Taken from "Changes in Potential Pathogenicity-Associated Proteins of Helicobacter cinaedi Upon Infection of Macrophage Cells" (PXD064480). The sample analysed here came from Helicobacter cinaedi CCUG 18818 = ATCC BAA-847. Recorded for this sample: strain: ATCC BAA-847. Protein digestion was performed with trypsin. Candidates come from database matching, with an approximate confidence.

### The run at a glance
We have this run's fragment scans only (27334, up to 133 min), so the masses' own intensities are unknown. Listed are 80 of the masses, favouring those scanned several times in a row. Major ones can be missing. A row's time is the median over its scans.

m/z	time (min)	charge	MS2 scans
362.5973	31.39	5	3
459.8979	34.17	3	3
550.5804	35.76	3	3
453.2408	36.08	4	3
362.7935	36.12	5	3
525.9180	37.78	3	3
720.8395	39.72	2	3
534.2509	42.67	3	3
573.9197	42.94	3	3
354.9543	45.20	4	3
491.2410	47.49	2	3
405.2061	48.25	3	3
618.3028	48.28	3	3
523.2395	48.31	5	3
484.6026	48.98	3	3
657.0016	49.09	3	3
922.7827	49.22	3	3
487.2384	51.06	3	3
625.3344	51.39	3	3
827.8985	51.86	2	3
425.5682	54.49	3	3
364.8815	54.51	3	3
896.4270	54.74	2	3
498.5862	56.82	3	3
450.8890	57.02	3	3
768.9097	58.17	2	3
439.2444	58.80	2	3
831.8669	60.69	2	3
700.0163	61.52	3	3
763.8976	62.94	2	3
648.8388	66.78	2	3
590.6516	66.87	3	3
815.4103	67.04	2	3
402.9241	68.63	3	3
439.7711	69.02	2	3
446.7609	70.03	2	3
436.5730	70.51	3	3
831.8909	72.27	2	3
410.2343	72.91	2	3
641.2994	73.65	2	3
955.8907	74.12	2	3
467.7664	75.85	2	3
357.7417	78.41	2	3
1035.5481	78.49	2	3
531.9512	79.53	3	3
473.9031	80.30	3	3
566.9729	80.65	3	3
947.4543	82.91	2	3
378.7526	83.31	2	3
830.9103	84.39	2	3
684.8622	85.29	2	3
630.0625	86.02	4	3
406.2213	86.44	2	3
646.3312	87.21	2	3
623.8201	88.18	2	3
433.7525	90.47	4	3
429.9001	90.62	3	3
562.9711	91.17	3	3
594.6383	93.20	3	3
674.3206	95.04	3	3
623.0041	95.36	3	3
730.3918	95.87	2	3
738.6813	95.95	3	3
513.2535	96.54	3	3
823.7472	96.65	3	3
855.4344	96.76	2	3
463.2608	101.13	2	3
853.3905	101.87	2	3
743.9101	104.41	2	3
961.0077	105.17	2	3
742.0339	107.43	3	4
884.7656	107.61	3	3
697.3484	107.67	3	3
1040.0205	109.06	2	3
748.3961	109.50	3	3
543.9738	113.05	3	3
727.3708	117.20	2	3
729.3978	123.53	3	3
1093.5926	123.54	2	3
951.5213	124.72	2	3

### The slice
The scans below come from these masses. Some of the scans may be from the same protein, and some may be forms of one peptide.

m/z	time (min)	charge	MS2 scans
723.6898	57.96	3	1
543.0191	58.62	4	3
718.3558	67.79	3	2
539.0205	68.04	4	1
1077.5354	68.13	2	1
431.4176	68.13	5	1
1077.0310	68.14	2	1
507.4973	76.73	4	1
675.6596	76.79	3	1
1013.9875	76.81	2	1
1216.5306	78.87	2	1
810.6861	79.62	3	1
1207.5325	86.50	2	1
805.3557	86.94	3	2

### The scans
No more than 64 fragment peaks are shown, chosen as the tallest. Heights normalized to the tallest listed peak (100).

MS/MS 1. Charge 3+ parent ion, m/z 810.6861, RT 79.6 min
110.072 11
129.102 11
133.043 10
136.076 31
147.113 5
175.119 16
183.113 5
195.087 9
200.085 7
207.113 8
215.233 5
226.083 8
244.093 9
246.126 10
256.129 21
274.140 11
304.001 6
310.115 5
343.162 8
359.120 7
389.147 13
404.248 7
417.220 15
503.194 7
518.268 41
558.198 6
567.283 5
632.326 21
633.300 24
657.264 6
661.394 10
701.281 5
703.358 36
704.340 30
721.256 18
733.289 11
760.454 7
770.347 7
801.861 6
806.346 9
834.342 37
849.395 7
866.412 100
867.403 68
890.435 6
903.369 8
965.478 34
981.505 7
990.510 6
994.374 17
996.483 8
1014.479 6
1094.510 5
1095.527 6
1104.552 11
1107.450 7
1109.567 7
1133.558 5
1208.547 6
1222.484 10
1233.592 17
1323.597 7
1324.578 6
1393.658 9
Peak identities: 110.072 is imm(H), 133.043 is imm(C(cam)), 136.076 is imm(Y), 175.119 is y1, 195.087 is b2, 226.083 is int. NE-18, 244.093 is int. NE, 310.115 is b3, 343.162 is int. LDN, 359.120 is int. DNE, 389.147 is int. C(cam)LD, 417.220 is y4, 503.194 is int. C(cam)LDN, 518.268 is y5, 558.198 is b5, 657.264 is b6-64, 703.358 is y7, 721.256 is b6, 733.289 is b12(2+), 770.347 is b7-64, 806.346 is a7, 834.342 is b7, 849.395 is y8-17, 866.412 is y8, 965.478 is y9, 994.374 is b8, 1094.510 is y10, 1107.450 is b9, 1208.547 is y11, 1222.484 is b10, 1323.597 is y12
Sequence: GHDM(ox)TYIC(cam)LDNEVYANTGGQR
P(correct): 0.99

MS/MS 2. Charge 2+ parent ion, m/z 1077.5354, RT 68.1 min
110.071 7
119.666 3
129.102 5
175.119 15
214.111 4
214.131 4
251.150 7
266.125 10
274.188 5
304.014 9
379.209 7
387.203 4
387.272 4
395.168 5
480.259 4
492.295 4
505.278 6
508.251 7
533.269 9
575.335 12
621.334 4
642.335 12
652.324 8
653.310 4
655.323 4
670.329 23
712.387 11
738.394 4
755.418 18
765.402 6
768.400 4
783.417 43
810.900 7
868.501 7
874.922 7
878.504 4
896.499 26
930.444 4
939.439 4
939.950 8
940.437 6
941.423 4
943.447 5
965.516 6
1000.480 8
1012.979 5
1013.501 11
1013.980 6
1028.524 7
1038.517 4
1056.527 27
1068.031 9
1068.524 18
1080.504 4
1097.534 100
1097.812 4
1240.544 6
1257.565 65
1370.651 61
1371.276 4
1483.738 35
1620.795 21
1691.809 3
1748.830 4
Peak identities: 110.071 is imm(H), 175.119 is y1, 251.150 is int. HL, 266.125 is int. GAH, 274.188 is y2, 379.209 is int. GAHL, 387.203 is b3-18, 387.272 is y3, 395.168 is int. EGAH, 505.278 is a5, 533.269 is b5, 575.335 is y5, 642.335 is a6, 652.324 is b6-18, 653.310 is b6-17, 670.329 is b6, 712.387 is y6, 755.418 is a7, 765.402 is b7-18, 783.417 is b7, 810.900 is y14(2+), 868.501 is a8, 874.922 is y16(2+), 878.504 is b8-18, 896.499 is b8, 930.444 is y17-18(2+), 939.439 is y17(2+), 940.437 is b17(2+), 943.447 is y8, 1000.480 is y9, 1012.979 is y18(2+), 1038.517 is b9-18, 1056.527 is b9, 1068.031 is precursor-18(2+), 1068.524 is precursor-17(2+), 1080.504 is y10-17, 1097.534 is y10, 1240.544 is y11-17, 1257.565 is y11, 1370.651 is b12, 1483.738 is y13, 1620.795 is y14, 1691.809 is y15, 1748.830 is y16
Sequence: KFEGAHLLC(cam)PGC(cam)AHGMIVR selected as M+1
P(correct): 0.99

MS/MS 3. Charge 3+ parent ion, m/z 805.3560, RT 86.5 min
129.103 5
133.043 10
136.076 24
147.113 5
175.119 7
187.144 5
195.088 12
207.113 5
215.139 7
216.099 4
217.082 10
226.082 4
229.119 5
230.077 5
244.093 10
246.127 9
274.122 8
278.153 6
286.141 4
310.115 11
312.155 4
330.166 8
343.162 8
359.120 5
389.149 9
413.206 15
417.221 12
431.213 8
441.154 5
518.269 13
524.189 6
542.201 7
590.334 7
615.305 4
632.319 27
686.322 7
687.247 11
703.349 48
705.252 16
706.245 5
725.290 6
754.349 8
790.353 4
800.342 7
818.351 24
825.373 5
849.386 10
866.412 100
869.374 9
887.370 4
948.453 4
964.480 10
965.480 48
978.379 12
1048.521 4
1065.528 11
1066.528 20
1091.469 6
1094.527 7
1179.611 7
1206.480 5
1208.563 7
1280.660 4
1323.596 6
Compared with scan 1, the neutral mass is about 15.99 Da lighter. Shared peaks include scan 1's y4, y5, y7, y8, y9, y10, y11 and y12. Shifted by that mass: scan 1's b5 to 542.201, b7 to 818.351, b8 to 978.379, b9 to 1091.469, b10 to 1206.480.
Peak identities: 133.043 is imm(C(cam)), 136.076 is imm(Y), 175.119 is y1, 195.088 is b2, 216.099 is int. NT, 226.082 is int. NE-18, 229.119 is int. LD, 230.077 is int. DN, 244.093 is int. NE, 246.127 is int. IC(cam)-28, 274.122 is int. IC(cam), 310.115 is b3, 343.162 is int. LDN, 359.120 is int. DNE, 389.149 is int. C(cam)LD, 417.221 is y4, 441.154 is b4, 518.269 is y5, 524.189 is b5-18, 542.201 is b5, 632.319 is y6, 686.322 is y7-17, 687.247 is b6-18, 703.349 is y7, 725.290 is b12(2+), 790.353 is y14-17(2+), 800.342 is b7-18, 818.351 is b7, 849.386 is y8-17, 866.412 is y8, 948.453 is y9-17, 965.480 is y9, 978.379 is b8, 1091.469 is b9, 1094.527 is y10, 1206.480 is b10, 1208.563 is y11, 1323.596 is y12
Sequence: GHDMTYIC(cam)LDNEVYANTGGQR
P(correct): 0.99

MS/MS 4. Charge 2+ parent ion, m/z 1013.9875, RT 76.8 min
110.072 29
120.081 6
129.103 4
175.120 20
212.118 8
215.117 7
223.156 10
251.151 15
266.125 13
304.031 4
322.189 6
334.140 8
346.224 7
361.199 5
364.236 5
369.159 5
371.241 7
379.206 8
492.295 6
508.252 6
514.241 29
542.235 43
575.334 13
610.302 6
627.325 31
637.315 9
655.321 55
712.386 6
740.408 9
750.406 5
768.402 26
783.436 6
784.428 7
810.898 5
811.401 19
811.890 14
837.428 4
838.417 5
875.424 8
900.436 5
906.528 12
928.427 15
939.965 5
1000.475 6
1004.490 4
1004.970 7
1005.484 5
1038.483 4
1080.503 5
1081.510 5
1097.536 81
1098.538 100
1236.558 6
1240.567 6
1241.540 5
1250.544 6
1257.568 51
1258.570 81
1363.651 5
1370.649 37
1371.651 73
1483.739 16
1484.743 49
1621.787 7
Peak identities: 110.072 is imm(H), 120.081 is imm(F), 175.120 is y1, 223.156 is int. HL-28, 251.151 is int. HL, 266.125 is int. GAH, 322.189 is int. AHL, 334.140 is b3, 364.236 is int. HLL, 379.206 is int. GAHL, 514.241 is a5, 542.235 is b5, 575.334 is y5, 627.325 is a6, 637.315 is b6-18, 655.321 is b6, 712.386 is y6, 740.408 is a7, 750.406 is b7-18, 768.402 is b7, 783.436 is y7, 810.898 is y14(2+), 811.401 is y14(2+) isotope, 900.436 is a8, 928.427 is b8, 1000.475 is y9, 1080.503 is y10-17, 1081.510 is y10-17 isotope, 1097.536 is y10, 1098.538 is y10 isotope, 1257.568 is y11, 1258.570 is y11 isotope, 1370.649 is y12, 1371.651 is y12 isotope, 1483.739 is y13, 1484.743 is y13 isotope
Sequence: FEGAHLLC(cam)PGC(cam)AHGMIVR selected as M+2
P(correct): 0.99

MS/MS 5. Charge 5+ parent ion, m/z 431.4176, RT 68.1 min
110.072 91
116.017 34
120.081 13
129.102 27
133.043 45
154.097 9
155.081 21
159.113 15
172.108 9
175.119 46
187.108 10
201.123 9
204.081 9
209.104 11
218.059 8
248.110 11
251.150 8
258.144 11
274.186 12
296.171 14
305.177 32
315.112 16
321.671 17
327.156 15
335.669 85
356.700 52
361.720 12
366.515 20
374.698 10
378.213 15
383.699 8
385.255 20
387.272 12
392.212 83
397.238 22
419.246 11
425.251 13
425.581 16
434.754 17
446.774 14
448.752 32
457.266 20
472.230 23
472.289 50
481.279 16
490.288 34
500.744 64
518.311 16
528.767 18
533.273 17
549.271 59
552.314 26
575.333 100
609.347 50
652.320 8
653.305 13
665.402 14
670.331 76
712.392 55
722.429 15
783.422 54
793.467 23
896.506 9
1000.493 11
Peak identities: 110.072 is imm(H), 120.081 is imm(F), 133.043 is imm(C(cam)), 155.081 is int. PG, 175.119 is y1, 209.104 is int. AH, 218.059 is int. GC(cam), 251.150 is y4-17(2+), 274.186 is y2, 315.112 is int. C(cam)PG, 327.156 is b6-17(2+), 335.669 is b6(2+), 356.700 is y6(2+), 366.515 is y10(3+), 383.699 is b7-17(2+), 387.272 is y3, 392.212 is b7(2+), 448.752 is b8(2+), 472.230 is y8(2+), 500.744 is y9(2+), 518.311 is y4, 528.767 is b9(2+), 533.273 is b5, 549.271 is y10(2+), 575.333 is y5, 652.320 is b6-18, 653.305 is b6-17, 670.331 is b6, 712.392 is y6, 783.422 is b7, 896.506 is b8
Sequence: KFEGAHLLC(cam)PGC(cam)AHGMIVR
P(correct): 0.99

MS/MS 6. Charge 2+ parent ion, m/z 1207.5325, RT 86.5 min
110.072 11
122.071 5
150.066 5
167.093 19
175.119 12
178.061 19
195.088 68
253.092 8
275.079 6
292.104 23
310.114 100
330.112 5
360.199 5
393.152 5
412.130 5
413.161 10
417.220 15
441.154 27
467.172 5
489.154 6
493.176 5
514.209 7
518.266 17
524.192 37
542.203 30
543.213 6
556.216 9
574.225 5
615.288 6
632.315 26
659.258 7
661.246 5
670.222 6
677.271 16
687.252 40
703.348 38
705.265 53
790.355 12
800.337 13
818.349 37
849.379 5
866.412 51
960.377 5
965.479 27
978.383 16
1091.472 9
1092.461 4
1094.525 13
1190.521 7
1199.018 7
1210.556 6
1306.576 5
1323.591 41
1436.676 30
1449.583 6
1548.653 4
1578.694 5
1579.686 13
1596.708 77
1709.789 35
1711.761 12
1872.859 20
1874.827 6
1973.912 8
Same neutral mass as scan 3, at another charge and at about the same time. The peaks in common include scan 3's y4, y5, y6, y7, y8, y9, y10 and y12.
Peak identities: 110.072 is imm(H), 167.093 is a2, 175.119 is y1, 195.088 is b2, 253.092 is int. HD, 292.104 is b3-18, 310.114 is b3, 360.199 is y3, 413.161 is a4, 417.220 is y4, 441.154 is b4, 514.209 is a5, 518.266 is y5, 524.192 is b5-18, 542.203 is b5, 615.288 is y6-17, 632.315 is y6, 677.271 is a6, 687.252 is b6-18, 703.348 is y7, 705.265 is b6, 790.355 is a7, 800.337 is b7-18, 818.349 is b7, 849.379 is y8-17, 866.412 is y8, 960.377 is b8-18, 965.479 is y9, 978.383 is b8, 1091.472 is b9, 1094.525 is y10, 1199.018 is precursor-17(2+), 1306.576 is y12-17, 1323.591 is y12, 1436.676 is y13, 1449.583 is b12, 1548.653 is b13, 1578.694 is y14-18, 1579.686 is y14-17, 1596.708 is y14, 1709.789 is y15, 1872.859 is y16, 1973.912 is y17
Sequence: GHDMTYIC(cam)LDNEVYANTGGQR
P(correct): 0.99

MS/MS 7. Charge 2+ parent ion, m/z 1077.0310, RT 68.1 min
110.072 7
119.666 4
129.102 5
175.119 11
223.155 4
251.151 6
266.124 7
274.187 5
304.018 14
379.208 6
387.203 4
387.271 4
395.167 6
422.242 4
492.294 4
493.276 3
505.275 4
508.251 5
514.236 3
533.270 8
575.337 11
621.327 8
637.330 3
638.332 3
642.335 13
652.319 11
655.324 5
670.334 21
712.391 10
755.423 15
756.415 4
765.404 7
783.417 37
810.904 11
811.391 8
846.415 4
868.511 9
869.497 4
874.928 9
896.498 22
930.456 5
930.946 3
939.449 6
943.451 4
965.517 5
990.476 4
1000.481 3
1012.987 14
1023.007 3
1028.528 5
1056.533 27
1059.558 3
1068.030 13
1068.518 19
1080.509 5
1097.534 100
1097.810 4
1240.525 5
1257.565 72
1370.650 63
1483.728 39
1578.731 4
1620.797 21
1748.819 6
The same neutral mass as scan 5, in a different charge state and at about the same time. The peaks in common include that scan's b6, b7, b8, y1, y2, y3, y5 and y6.
Peak identities: 110.072 is imm(H), 175.119 is y1, 223.155 is int. HL-28, 251.151 is int. HL, 266.124 is int. GAH, 274.187 is y2, 379.208 is int. GAHL, 387.203 is b3-18, 387.271 is y3, 395.167 is int. EGAH, 505.275 is a5, 533.270 is b5, 575.337 is y5, 642.335 is a6, 652.319 is b6-18, 670.334 is b6, 712.391 is y6, 755.423 is a7, 765.404 is b7-18, 783.417 is b7, 810.904 is y14(2+), 846.415 is y15(2+), 874.928 is y16(2+), 896.498 is b8, 930.456 is y17-18(2+), 930.946 is y17-17(2+), 939.449 is y17(2+), 943.451 is y8, 1000.481 is y9, 1012.987 is y18(2+), 1028.528 is a9, 1056.533 is b9, 1068.030 is precursor-18(2+), 1068.518 is precursor-17(2+), 1080.509 is y10-17, 1097.534 is y10, 1240.525 is y11-17, 1257.565 is y11, 1370.650 is b12, 1483.728 is y13, 1578.731 is b14, 1620.797 is y14
Sequence: KFEGAHLLC(cam)PGC(cam)AHGMIVR
P(correct): 0.99

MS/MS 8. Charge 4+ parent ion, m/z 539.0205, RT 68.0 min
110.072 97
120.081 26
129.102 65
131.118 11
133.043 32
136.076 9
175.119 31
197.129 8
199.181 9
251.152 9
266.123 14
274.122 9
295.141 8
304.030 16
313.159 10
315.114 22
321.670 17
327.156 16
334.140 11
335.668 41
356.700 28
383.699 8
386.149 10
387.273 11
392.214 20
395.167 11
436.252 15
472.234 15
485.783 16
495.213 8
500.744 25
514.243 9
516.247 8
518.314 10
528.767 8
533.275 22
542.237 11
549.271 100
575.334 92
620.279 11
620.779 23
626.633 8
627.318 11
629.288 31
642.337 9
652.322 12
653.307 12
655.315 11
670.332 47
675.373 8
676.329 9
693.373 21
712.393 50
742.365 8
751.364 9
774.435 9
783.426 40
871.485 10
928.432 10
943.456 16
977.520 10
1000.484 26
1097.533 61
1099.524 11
The same neutral mass as scan 5, at another charge and at about the same time. The peaks in common include scan 5's y3, y4, y5, y6, y6(2+), y8(2+), y9(2+) and y10(2+).
Peak identities: 110.072 is imm(H), 120.081 is imm(F), 133.043 is imm(C(cam)), 175.119 is y1, 251.152 is int. HL, 266.123 is int. GAH, 274.122 is int. LC(cam), 315.114 is int. C(cam)PG, 327.156 is b6-17(2+), 334.140 is int. FEG, 335.668 is b6(2+), 356.700 is y6(2+), 383.699 is b7-17(2+), 386.149 is int. PGC(cam)A, 387.273 is y3, 392.214 is b7(2+), 395.167 is int. EGAH, 472.234 is y8(2+), 500.744 is y9(2+), 516.247 is b5-17, 518.314 is y4, 528.767 is b9(2+), 533.275 is b5, 549.271 is y10(2+), 575.334 is y5, 620.779 is y11-17(2+), 626.633 is y17(3+), 629.288 is y11(2+), 642.337 is a6, 652.322 is b6-18, 653.307 is b6-17, 670.332 is b6, 712.393 is y6, 742.365 is y13(2+), 783.426 is b7, 943.456 is y8, 1000.484 is y9, 1097.533 is y10
Sequence: KFEGAHLLC(cam)PGC(cam)AHGMIVR
P(correct): 0.99

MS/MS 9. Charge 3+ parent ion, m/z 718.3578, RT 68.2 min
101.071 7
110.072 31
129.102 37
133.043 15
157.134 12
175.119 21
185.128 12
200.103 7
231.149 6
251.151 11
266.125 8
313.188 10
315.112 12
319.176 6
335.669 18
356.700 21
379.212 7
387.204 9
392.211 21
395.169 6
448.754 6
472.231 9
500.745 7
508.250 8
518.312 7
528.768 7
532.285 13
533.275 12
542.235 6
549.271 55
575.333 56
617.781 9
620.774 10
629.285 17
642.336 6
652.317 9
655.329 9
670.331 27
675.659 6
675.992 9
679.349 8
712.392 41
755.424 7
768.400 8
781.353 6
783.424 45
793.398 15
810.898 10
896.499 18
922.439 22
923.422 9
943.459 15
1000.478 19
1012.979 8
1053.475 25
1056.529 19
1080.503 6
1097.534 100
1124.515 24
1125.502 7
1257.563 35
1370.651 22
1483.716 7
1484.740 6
The same neutral mass as scan 5, in a different charge state and at about the same time. Recurring here: scan 5's y1, y4, y5, y6, y6(2+), y8(2+), y9(2+) and y10(2+).
Peak identities: 110.072 is imm(H), 133.043 is imm(C(cam)), 175.119 is y1, 251.151 is int. HL, 266.125 is int. GAH, 315.112 is int. C(cam)PG, 335.669 is b6(2+), 356.700 is y6(2+), 387.204 is b3-18, 392.211 is b7(2+), 395.169 is int. EGAH, 448.754 is b8(2+), 472.231 is y8(2+), 500.745 is y9(2+), 518.312 is y4, 528.768 is b9(2+), 533.275 is b5, 549.271 is y10(2+), 575.333 is y5, 620.774 is y11-17(2+), 629.285 is y11(2+), 642.336 is a6, 652.317 is b6-18, 670.331 is b6, 675.659 is y18(3+), 675.992 is y18(3+) isotope, 712.392 is y6, 781.353 is b14-17(2+), 810.898 is y14(2+), 896.499 is b8, 943.459 is y8, 1000.478 is y9, 1012.979 is y18(2+), 1056.529 is b9, 1080.503 is y10-17, 1097.534 is y10, 1257.563 is y11
Sequence: KFEGAHLLC(cam)PGC(cam)AHGMIVR
P(correct): 0.99

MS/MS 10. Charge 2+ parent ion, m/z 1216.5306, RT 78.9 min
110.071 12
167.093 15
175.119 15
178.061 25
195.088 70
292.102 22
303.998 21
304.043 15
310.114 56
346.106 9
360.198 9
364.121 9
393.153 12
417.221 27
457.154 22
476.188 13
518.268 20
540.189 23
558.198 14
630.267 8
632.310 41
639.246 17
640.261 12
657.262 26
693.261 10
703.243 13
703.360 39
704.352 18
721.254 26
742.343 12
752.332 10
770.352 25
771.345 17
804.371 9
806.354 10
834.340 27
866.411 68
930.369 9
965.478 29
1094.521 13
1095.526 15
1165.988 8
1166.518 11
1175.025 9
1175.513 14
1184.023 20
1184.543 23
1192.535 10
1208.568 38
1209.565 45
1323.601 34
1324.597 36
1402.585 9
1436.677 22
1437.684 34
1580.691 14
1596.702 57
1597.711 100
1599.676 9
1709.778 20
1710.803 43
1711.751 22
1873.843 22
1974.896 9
Peak identities: 110.071 is imm(H), 167.093 is a2, 175.119 is y1, 195.088 is b2, 292.102 is b3-18, 310.114 is b3, 360.198 is y3, 393.153 is b4-64, 417.221 is y4, 457.154 is b4, 518.268 is y5, 540.189 is b5-18, 558.198 is b5, 632.310 is y6, 657.262 is b6-64, 693.261 is a6, 703.243 is b6-18, 721.254 is b6, 806.354 is a7, 834.340 is b7, 866.411 is y8, 965.478 is y9, 1094.521 is y10, 1095.526 is y10 isotope, 1208.568 is y11, 1209.565 is y11 isotope, 1323.601 is y12, 1324.597 is y12 isotope, 1436.677 is y13, 1437.684 is y13 isotope, 1596.702 is y14, 1597.711 is y14 isotope, 1709.778 is y15
Sequence: GHDM(ox)TYIC(cam)LDNEVYANTGGQR selected as M+2
P(correct): 0.99

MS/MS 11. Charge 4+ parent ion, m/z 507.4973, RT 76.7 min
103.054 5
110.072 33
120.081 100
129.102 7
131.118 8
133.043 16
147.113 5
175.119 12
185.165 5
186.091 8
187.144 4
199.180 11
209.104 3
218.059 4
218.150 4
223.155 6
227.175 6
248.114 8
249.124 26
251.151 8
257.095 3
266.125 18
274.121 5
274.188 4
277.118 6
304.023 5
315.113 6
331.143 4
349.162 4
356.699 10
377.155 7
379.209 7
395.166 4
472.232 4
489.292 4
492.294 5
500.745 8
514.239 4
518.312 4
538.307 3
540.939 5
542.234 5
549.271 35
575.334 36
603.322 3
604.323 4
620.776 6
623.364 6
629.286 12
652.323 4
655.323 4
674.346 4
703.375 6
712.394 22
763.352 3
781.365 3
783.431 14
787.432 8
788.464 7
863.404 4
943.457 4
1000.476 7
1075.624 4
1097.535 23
Peak identities: 110.072 is imm(H), 120.081 is imm(F), 133.043 is imm(C(cam)), 175.119 is y1, 199.180 is int. LL-28, 209.104 is int. AH, 218.059 is int. GC(cam), 223.155 is int. HL-28, 227.175 is int. LL, 249.124 is a2, 251.151 is int. HL, 266.125 is int. GAH, 274.121 is int. LC(cam), 274.188 is y2, 277.118 is b2, 315.113 is int. C(cam)PG, 356.699 is y6(2+), 379.209 is int. GAHL, 395.166 is int. EGAH, 472.232 is y8(2+), 500.745 is y9(2+), 514.239 is a5, 518.312 is y4, 540.939 is y14(3+), 542.234 is b5, 549.271 is y10(2+), 575.334 is y5, 620.776 is y11-17(2+), 629.286 is y11(2+), 655.323 is b6, 712.394 is y6, 783.431 is y7, 943.457 is y8, 1000.476 is y9, 1097.535 is y10
Sequence: FEGAHLLC(cam)PGC(cam)AHGMIVR selected as M+2
P(correct): 0.99

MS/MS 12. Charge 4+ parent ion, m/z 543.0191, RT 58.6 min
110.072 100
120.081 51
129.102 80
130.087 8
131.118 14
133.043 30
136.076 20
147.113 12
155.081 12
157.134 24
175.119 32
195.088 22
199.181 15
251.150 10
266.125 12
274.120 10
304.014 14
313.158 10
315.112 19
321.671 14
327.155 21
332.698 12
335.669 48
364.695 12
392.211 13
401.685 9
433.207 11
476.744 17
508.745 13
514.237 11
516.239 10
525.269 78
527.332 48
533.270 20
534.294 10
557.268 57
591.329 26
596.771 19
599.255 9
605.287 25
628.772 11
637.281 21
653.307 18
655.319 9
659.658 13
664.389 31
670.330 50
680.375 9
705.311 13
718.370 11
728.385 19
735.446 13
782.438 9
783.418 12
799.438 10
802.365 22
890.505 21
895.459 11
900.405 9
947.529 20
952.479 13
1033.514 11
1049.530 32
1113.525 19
Relative to scan 8, the neutral mass is about 15.99 Da heavier. Shared peaks include scan 8's b5, b6, b6(2+), b7, b7(2+) and y1. Shifted by that mass, divided by the ion's charge: that scan's y5 to 591.329, y6 to 728.385, y6(2+) to 364.695, y9(2+) to 508.745, y10 to 1113.525.
Peak identities: 110.072 is imm(H), 120.081 is imm(F), 133.043 is imm(C(cam)), 155.081 is int. PG, 175.119 is y1, 195.088 is int. HG, 251.150 is int. HL, 266.125 is int. GAH, 274.120 is int. LC(cam), 315.112 is int. C(cam)PG, 327.155 is b6-17(2+), 332.698 is y6-64(2+), 335.669 is b6(2+), 364.695 is y6(2+), 392.211 is b7(2+), 476.744 is y9-64(2+), 508.745 is y9(2+), 516.239 is b5-17, 525.269 is y10-64(2+), 527.332 is y5-64, 533.270 is b5, 557.268 is y10(2+), 591.329 is y5, 605.287 is y11-64(2+), 628.772 is y11-17(2+), 637.281 is y11(2+), 653.307 is b6-17, 664.389 is y6-64, 670.330 is b6, 728.385 is y6, 783.418 is b7, 895.459 is y8-64, 952.479 is y9-64, 1049.530 is y10-64, 1113.525 is y10
Sequence: KFEGAHLLC(cam)PGC(cam)AHGM(ox)IVR
P(correct): 0.99

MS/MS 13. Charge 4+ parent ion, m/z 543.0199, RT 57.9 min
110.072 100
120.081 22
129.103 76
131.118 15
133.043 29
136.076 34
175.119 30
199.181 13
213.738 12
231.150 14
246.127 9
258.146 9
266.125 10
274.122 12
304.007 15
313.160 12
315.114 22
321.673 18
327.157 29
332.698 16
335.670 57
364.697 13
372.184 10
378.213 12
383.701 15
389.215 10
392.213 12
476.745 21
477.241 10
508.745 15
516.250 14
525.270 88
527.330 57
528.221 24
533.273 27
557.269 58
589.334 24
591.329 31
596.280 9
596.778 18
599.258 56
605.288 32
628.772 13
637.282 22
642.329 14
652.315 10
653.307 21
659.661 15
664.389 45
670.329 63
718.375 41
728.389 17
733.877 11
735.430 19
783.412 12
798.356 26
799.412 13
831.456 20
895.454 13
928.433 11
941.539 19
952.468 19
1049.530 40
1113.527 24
The same precursor as scan 12. The peaks in common include that scan's y1, y5, y6, y6(2+), y9(2+), y10, y10(2+) and y11(2+).
Peak identities: 110.072 is imm(H), 120.081 is imm(F), 133.043 is imm(C(cam)), 175.119 is y1, 266.125 is int. GAH, 315.114 is int. C(cam)PG, 327.157 is b6-17(2+), 332.698 is y6-64(2+), 335.670 is b6(2+), 364.697 is y6(2+), 383.701 is b7-17(2+), 392.213 is b7(2+), 476.745 is y9-64(2+), 508.745 is y9(2+), 516.250 is b5-17, 525.270 is y10-64(2+), 527.330 is y5-64, 533.273 is b5, 557.269 is y10(2+), 591.329 is y5, 605.288 is y11-64(2+), 628.772 is y11-17(2+), 637.282 is y11(2+), 652.315 is b6-18, 653.307 is b6-17, 664.389 is y6-64, 670.329 is b6, 728.389 is y6, 735.430 is y7-64, 783.412 is b7, 799.412 is y7, 895.454 is y8-64, 1049.530 is y10-64, 1113.527 is y10
Sequence: KFEGAHLLC(cam)PGC(cam)AHGM(ox)IVR
P(correct): 0.99

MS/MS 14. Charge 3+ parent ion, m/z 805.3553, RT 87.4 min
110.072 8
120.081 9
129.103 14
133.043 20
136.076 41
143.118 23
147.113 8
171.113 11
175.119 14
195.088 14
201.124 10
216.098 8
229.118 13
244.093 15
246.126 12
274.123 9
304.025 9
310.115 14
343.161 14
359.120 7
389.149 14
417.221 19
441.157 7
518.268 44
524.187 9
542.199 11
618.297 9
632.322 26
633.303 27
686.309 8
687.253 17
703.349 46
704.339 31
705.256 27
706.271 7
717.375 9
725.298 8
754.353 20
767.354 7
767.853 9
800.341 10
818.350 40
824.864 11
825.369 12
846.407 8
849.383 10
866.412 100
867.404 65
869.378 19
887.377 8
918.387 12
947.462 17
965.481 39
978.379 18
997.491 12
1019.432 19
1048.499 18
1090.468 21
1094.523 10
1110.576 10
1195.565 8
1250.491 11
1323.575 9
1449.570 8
The same precursor as scan 3. The peaks in common include scan 3's b12(2+), y1, y4, y5, y7, y8, y9 and y10.
Peak identities: 110.072 is imm(H), 133.043 is imm(C(cam)), 136.076 is imm(Y), 175.119 is y1, 195.088 is b2, 201.124 is int. LD-28, 216.098 is int. NT, 229.118 is int. LD, 244.093 is int. NE, 246.126 is int. IC(cam)-28, 274.123 is int. IC(cam), 310.115 is b3, 343.161 is int. LDN, 359.120 is int. DNE, 389.149 is int. C(cam)LD, 417.221 is y4, 441.157 is b4, 518.268 is y5, 524.187 is b5-18, 542.199 is b5, 687.253 is b6-18, 703.349 is y7, 725.298 is b12(2+), 800.341 is b7-18, 818.350 is b7, 849.383 is y8-17, 866.412 is y8, 947.462 is y9-18, 965.481 is y9, 978.379 is b8, 1094.523 is y10, 1449.570 is b12
Sequence: GHDMTYIC(cam)LDNEVYANTGGQR
P(correct): 0.99

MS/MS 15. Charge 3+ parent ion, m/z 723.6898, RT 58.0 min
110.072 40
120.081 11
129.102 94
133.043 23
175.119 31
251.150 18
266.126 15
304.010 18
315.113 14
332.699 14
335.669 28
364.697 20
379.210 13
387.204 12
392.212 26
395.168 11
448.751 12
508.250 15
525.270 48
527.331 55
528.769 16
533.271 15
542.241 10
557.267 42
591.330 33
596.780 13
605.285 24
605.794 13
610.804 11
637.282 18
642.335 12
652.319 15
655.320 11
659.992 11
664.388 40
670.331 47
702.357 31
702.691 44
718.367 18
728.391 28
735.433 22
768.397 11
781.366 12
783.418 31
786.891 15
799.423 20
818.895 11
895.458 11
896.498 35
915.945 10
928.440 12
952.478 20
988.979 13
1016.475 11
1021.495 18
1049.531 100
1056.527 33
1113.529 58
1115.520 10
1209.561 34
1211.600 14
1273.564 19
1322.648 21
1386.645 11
Same neutral mass as scan 12, in a different charge state. The peaks in common include that scan's b7(2+), y1, y5, y6, y6(2+), y10, y10(2+) and y11(2+).
Peak identities: 110.072 is imm(H), 120.081 is imm(F), 133.043 is imm(C(cam)), 175.119 is y1, 251.150 is int. HL, 266.126 is int. GAH, 315.113 is int. C(cam)PG, 332.699 is y6-64(2+), 335.669 is b6(2+), 364.697 is y6(2+), 379.210 is int. GAHL, 387.204 is b3-18, 392.212 is b7(2+), 395.168 is int. EGAH, 448.751 is b8(2+), 525.270 is y10-64(2+), 527.331 is y5-64, 528.769 is b9(2+), 533.271 is b5, 557.267 is y10(2+), 591.330 is y5, 605.285 is y11-64(2+), 637.282 is y11(2+), 642.335 is a6, 652.319 is b6-18, 664.388 is y6-64, 670.331 is b6, 702.357 is precursor-64(3+), 702.691 is precursor-64(3+) isotope, 728.391 is y6, 783.418 is b7, 799.423 is y7, 818.895 is y14(2+), 895.458 is y8-64, 896.498 is b8, 952.478 is y9-64, 1016.475 is y9, 1049.531 is y10-64, 1056.527 is b9, 1113.529 is y10, 1209.561 is y11-64, 1273.564 is y11, 1322.648 is y12-64, 1386.645 is y12
Sequence: KFEGAHLLC(cam)PGC(cam)AHGM(ox)IVR
P(correct): 0.99

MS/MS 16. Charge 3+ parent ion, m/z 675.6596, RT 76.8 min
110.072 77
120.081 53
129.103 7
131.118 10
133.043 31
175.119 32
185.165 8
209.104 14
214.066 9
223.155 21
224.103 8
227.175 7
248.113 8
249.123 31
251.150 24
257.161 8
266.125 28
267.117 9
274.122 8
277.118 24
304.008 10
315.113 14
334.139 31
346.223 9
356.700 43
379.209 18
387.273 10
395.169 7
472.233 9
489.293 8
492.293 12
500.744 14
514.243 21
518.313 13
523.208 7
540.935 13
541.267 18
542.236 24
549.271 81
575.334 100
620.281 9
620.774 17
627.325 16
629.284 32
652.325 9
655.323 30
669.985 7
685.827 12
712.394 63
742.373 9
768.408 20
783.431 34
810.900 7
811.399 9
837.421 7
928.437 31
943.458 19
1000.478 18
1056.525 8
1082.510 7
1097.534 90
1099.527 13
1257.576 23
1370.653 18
Compared with scan 7, the neutral mass is about 128.09 Da lighter. The peaks in common include that scan's y3, y5, y6, y8, y9, y10, y11 and y14(2+). Shifted by that mass: that scan's b6 to 542.236 (b5 here), b7 to 655.323 (b6 here), b8 to 768.408 (b7 here), b9 to 928.437 (b8 here).
Peak identities: 110.072 is imm(H), 120.081 is imm(F), 133.043 is imm(C(cam)), 175.119 is y1, 209.104 is int. AH, 227.175 is int. LL, 249.123 is a2, 251.150 is y4-17(2+), 257.161 is y2-17, 266.125 is int. GAH, 274.122 is int. LC(cam), 277.118 is b2, 315.113 is int. C(cam)PG, 334.139 is b3, 356.700 is y6(2+), 379.209 is int. GAHL, 387.273 is y3, 395.169 is int. EGAH, 472.233 is y8(2+), 500.744 is y9(2+), 514.243 is a5, 518.313 is y4, 523.208 is int. PGC(cam)AH, 542.236 is b5, 549.271 is y10(2+), 575.334 is y5, 620.774 is y11-17(2+), 627.325 is a6, 629.284 is y11(2+), 655.323 is b6, 669.985 is precursor-17(3+), 685.827 is y12(2+), 712.394 is y6, 742.373 is y13(2+), 768.408 is b7, 783.431 is y7, 810.900 is y14(2+), 811.399 is y14(2+) isotope, 928.437 is b8, 943.458 is y8, 1000.478 is y9, 1082.510 is b10, 1097.534 is y10, 1257.576 is y11, 1370.653 is y12
Sequence: FEGAHLLC(cam)PGC(cam)AHGMIVR
P(correct): 0.99

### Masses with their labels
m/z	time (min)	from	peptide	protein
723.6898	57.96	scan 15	KFEGAHLLC(cam)PGC(cam)AHGM(ox)IVR	porB
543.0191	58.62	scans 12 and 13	KFEGAHLLC(cam)PGC(cam)AHGM(ox)IVR	porB
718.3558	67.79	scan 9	KFEGAHLLC(cam)PGC(cam)AHGMIVR	porB
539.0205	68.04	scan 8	KFEGAHLLC(cam)PGC(cam)AHGMIVR	porB
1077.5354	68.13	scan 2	KFEGAHLLC(cam)PGC(cam)AHGMIVR selected as M+1	porB
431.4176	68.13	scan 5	KFEGAHLLC(cam)PGC(cam)AHGMIVR	porB
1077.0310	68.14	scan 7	KFEGAHLLC(cam)PGC(cam)AHGMIVR	porB
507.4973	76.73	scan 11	FEGAHLLC(cam)PGC(cam)AHGMIVR selected as M+2	porB
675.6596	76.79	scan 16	FEGAHLLC(cam)PGC(cam)AHGMIVR	porB
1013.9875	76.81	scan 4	FEGAHLLC(cam)PGC(cam)AHGMIVR selected as M+2	porB
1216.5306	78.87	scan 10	GHDM(ox)TYIC(cam)LDNEVYANTGGQR selected as M+2	porB
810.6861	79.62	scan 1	GHDM(ox)TYIC(cam)LDNEVYANTGGQR	porB
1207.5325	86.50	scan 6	GHDMTYIC(cam)LDNEVYANTGGQR	porB
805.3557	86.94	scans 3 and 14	GHDMTYIC(cam)LDNEVYANTGGQR	porB

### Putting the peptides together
- Scans 1, 2, 3, 4, 5, 6, 7, 8, 9, 10, 11, 12, 13, 14, 15 and 16: 3 peptides of Pyruvate flavodoxin oxidoreductase subunit beta (porB, A0AAI8ML96). These scans cover residues 17-35 and 129-149 of its 315 residues.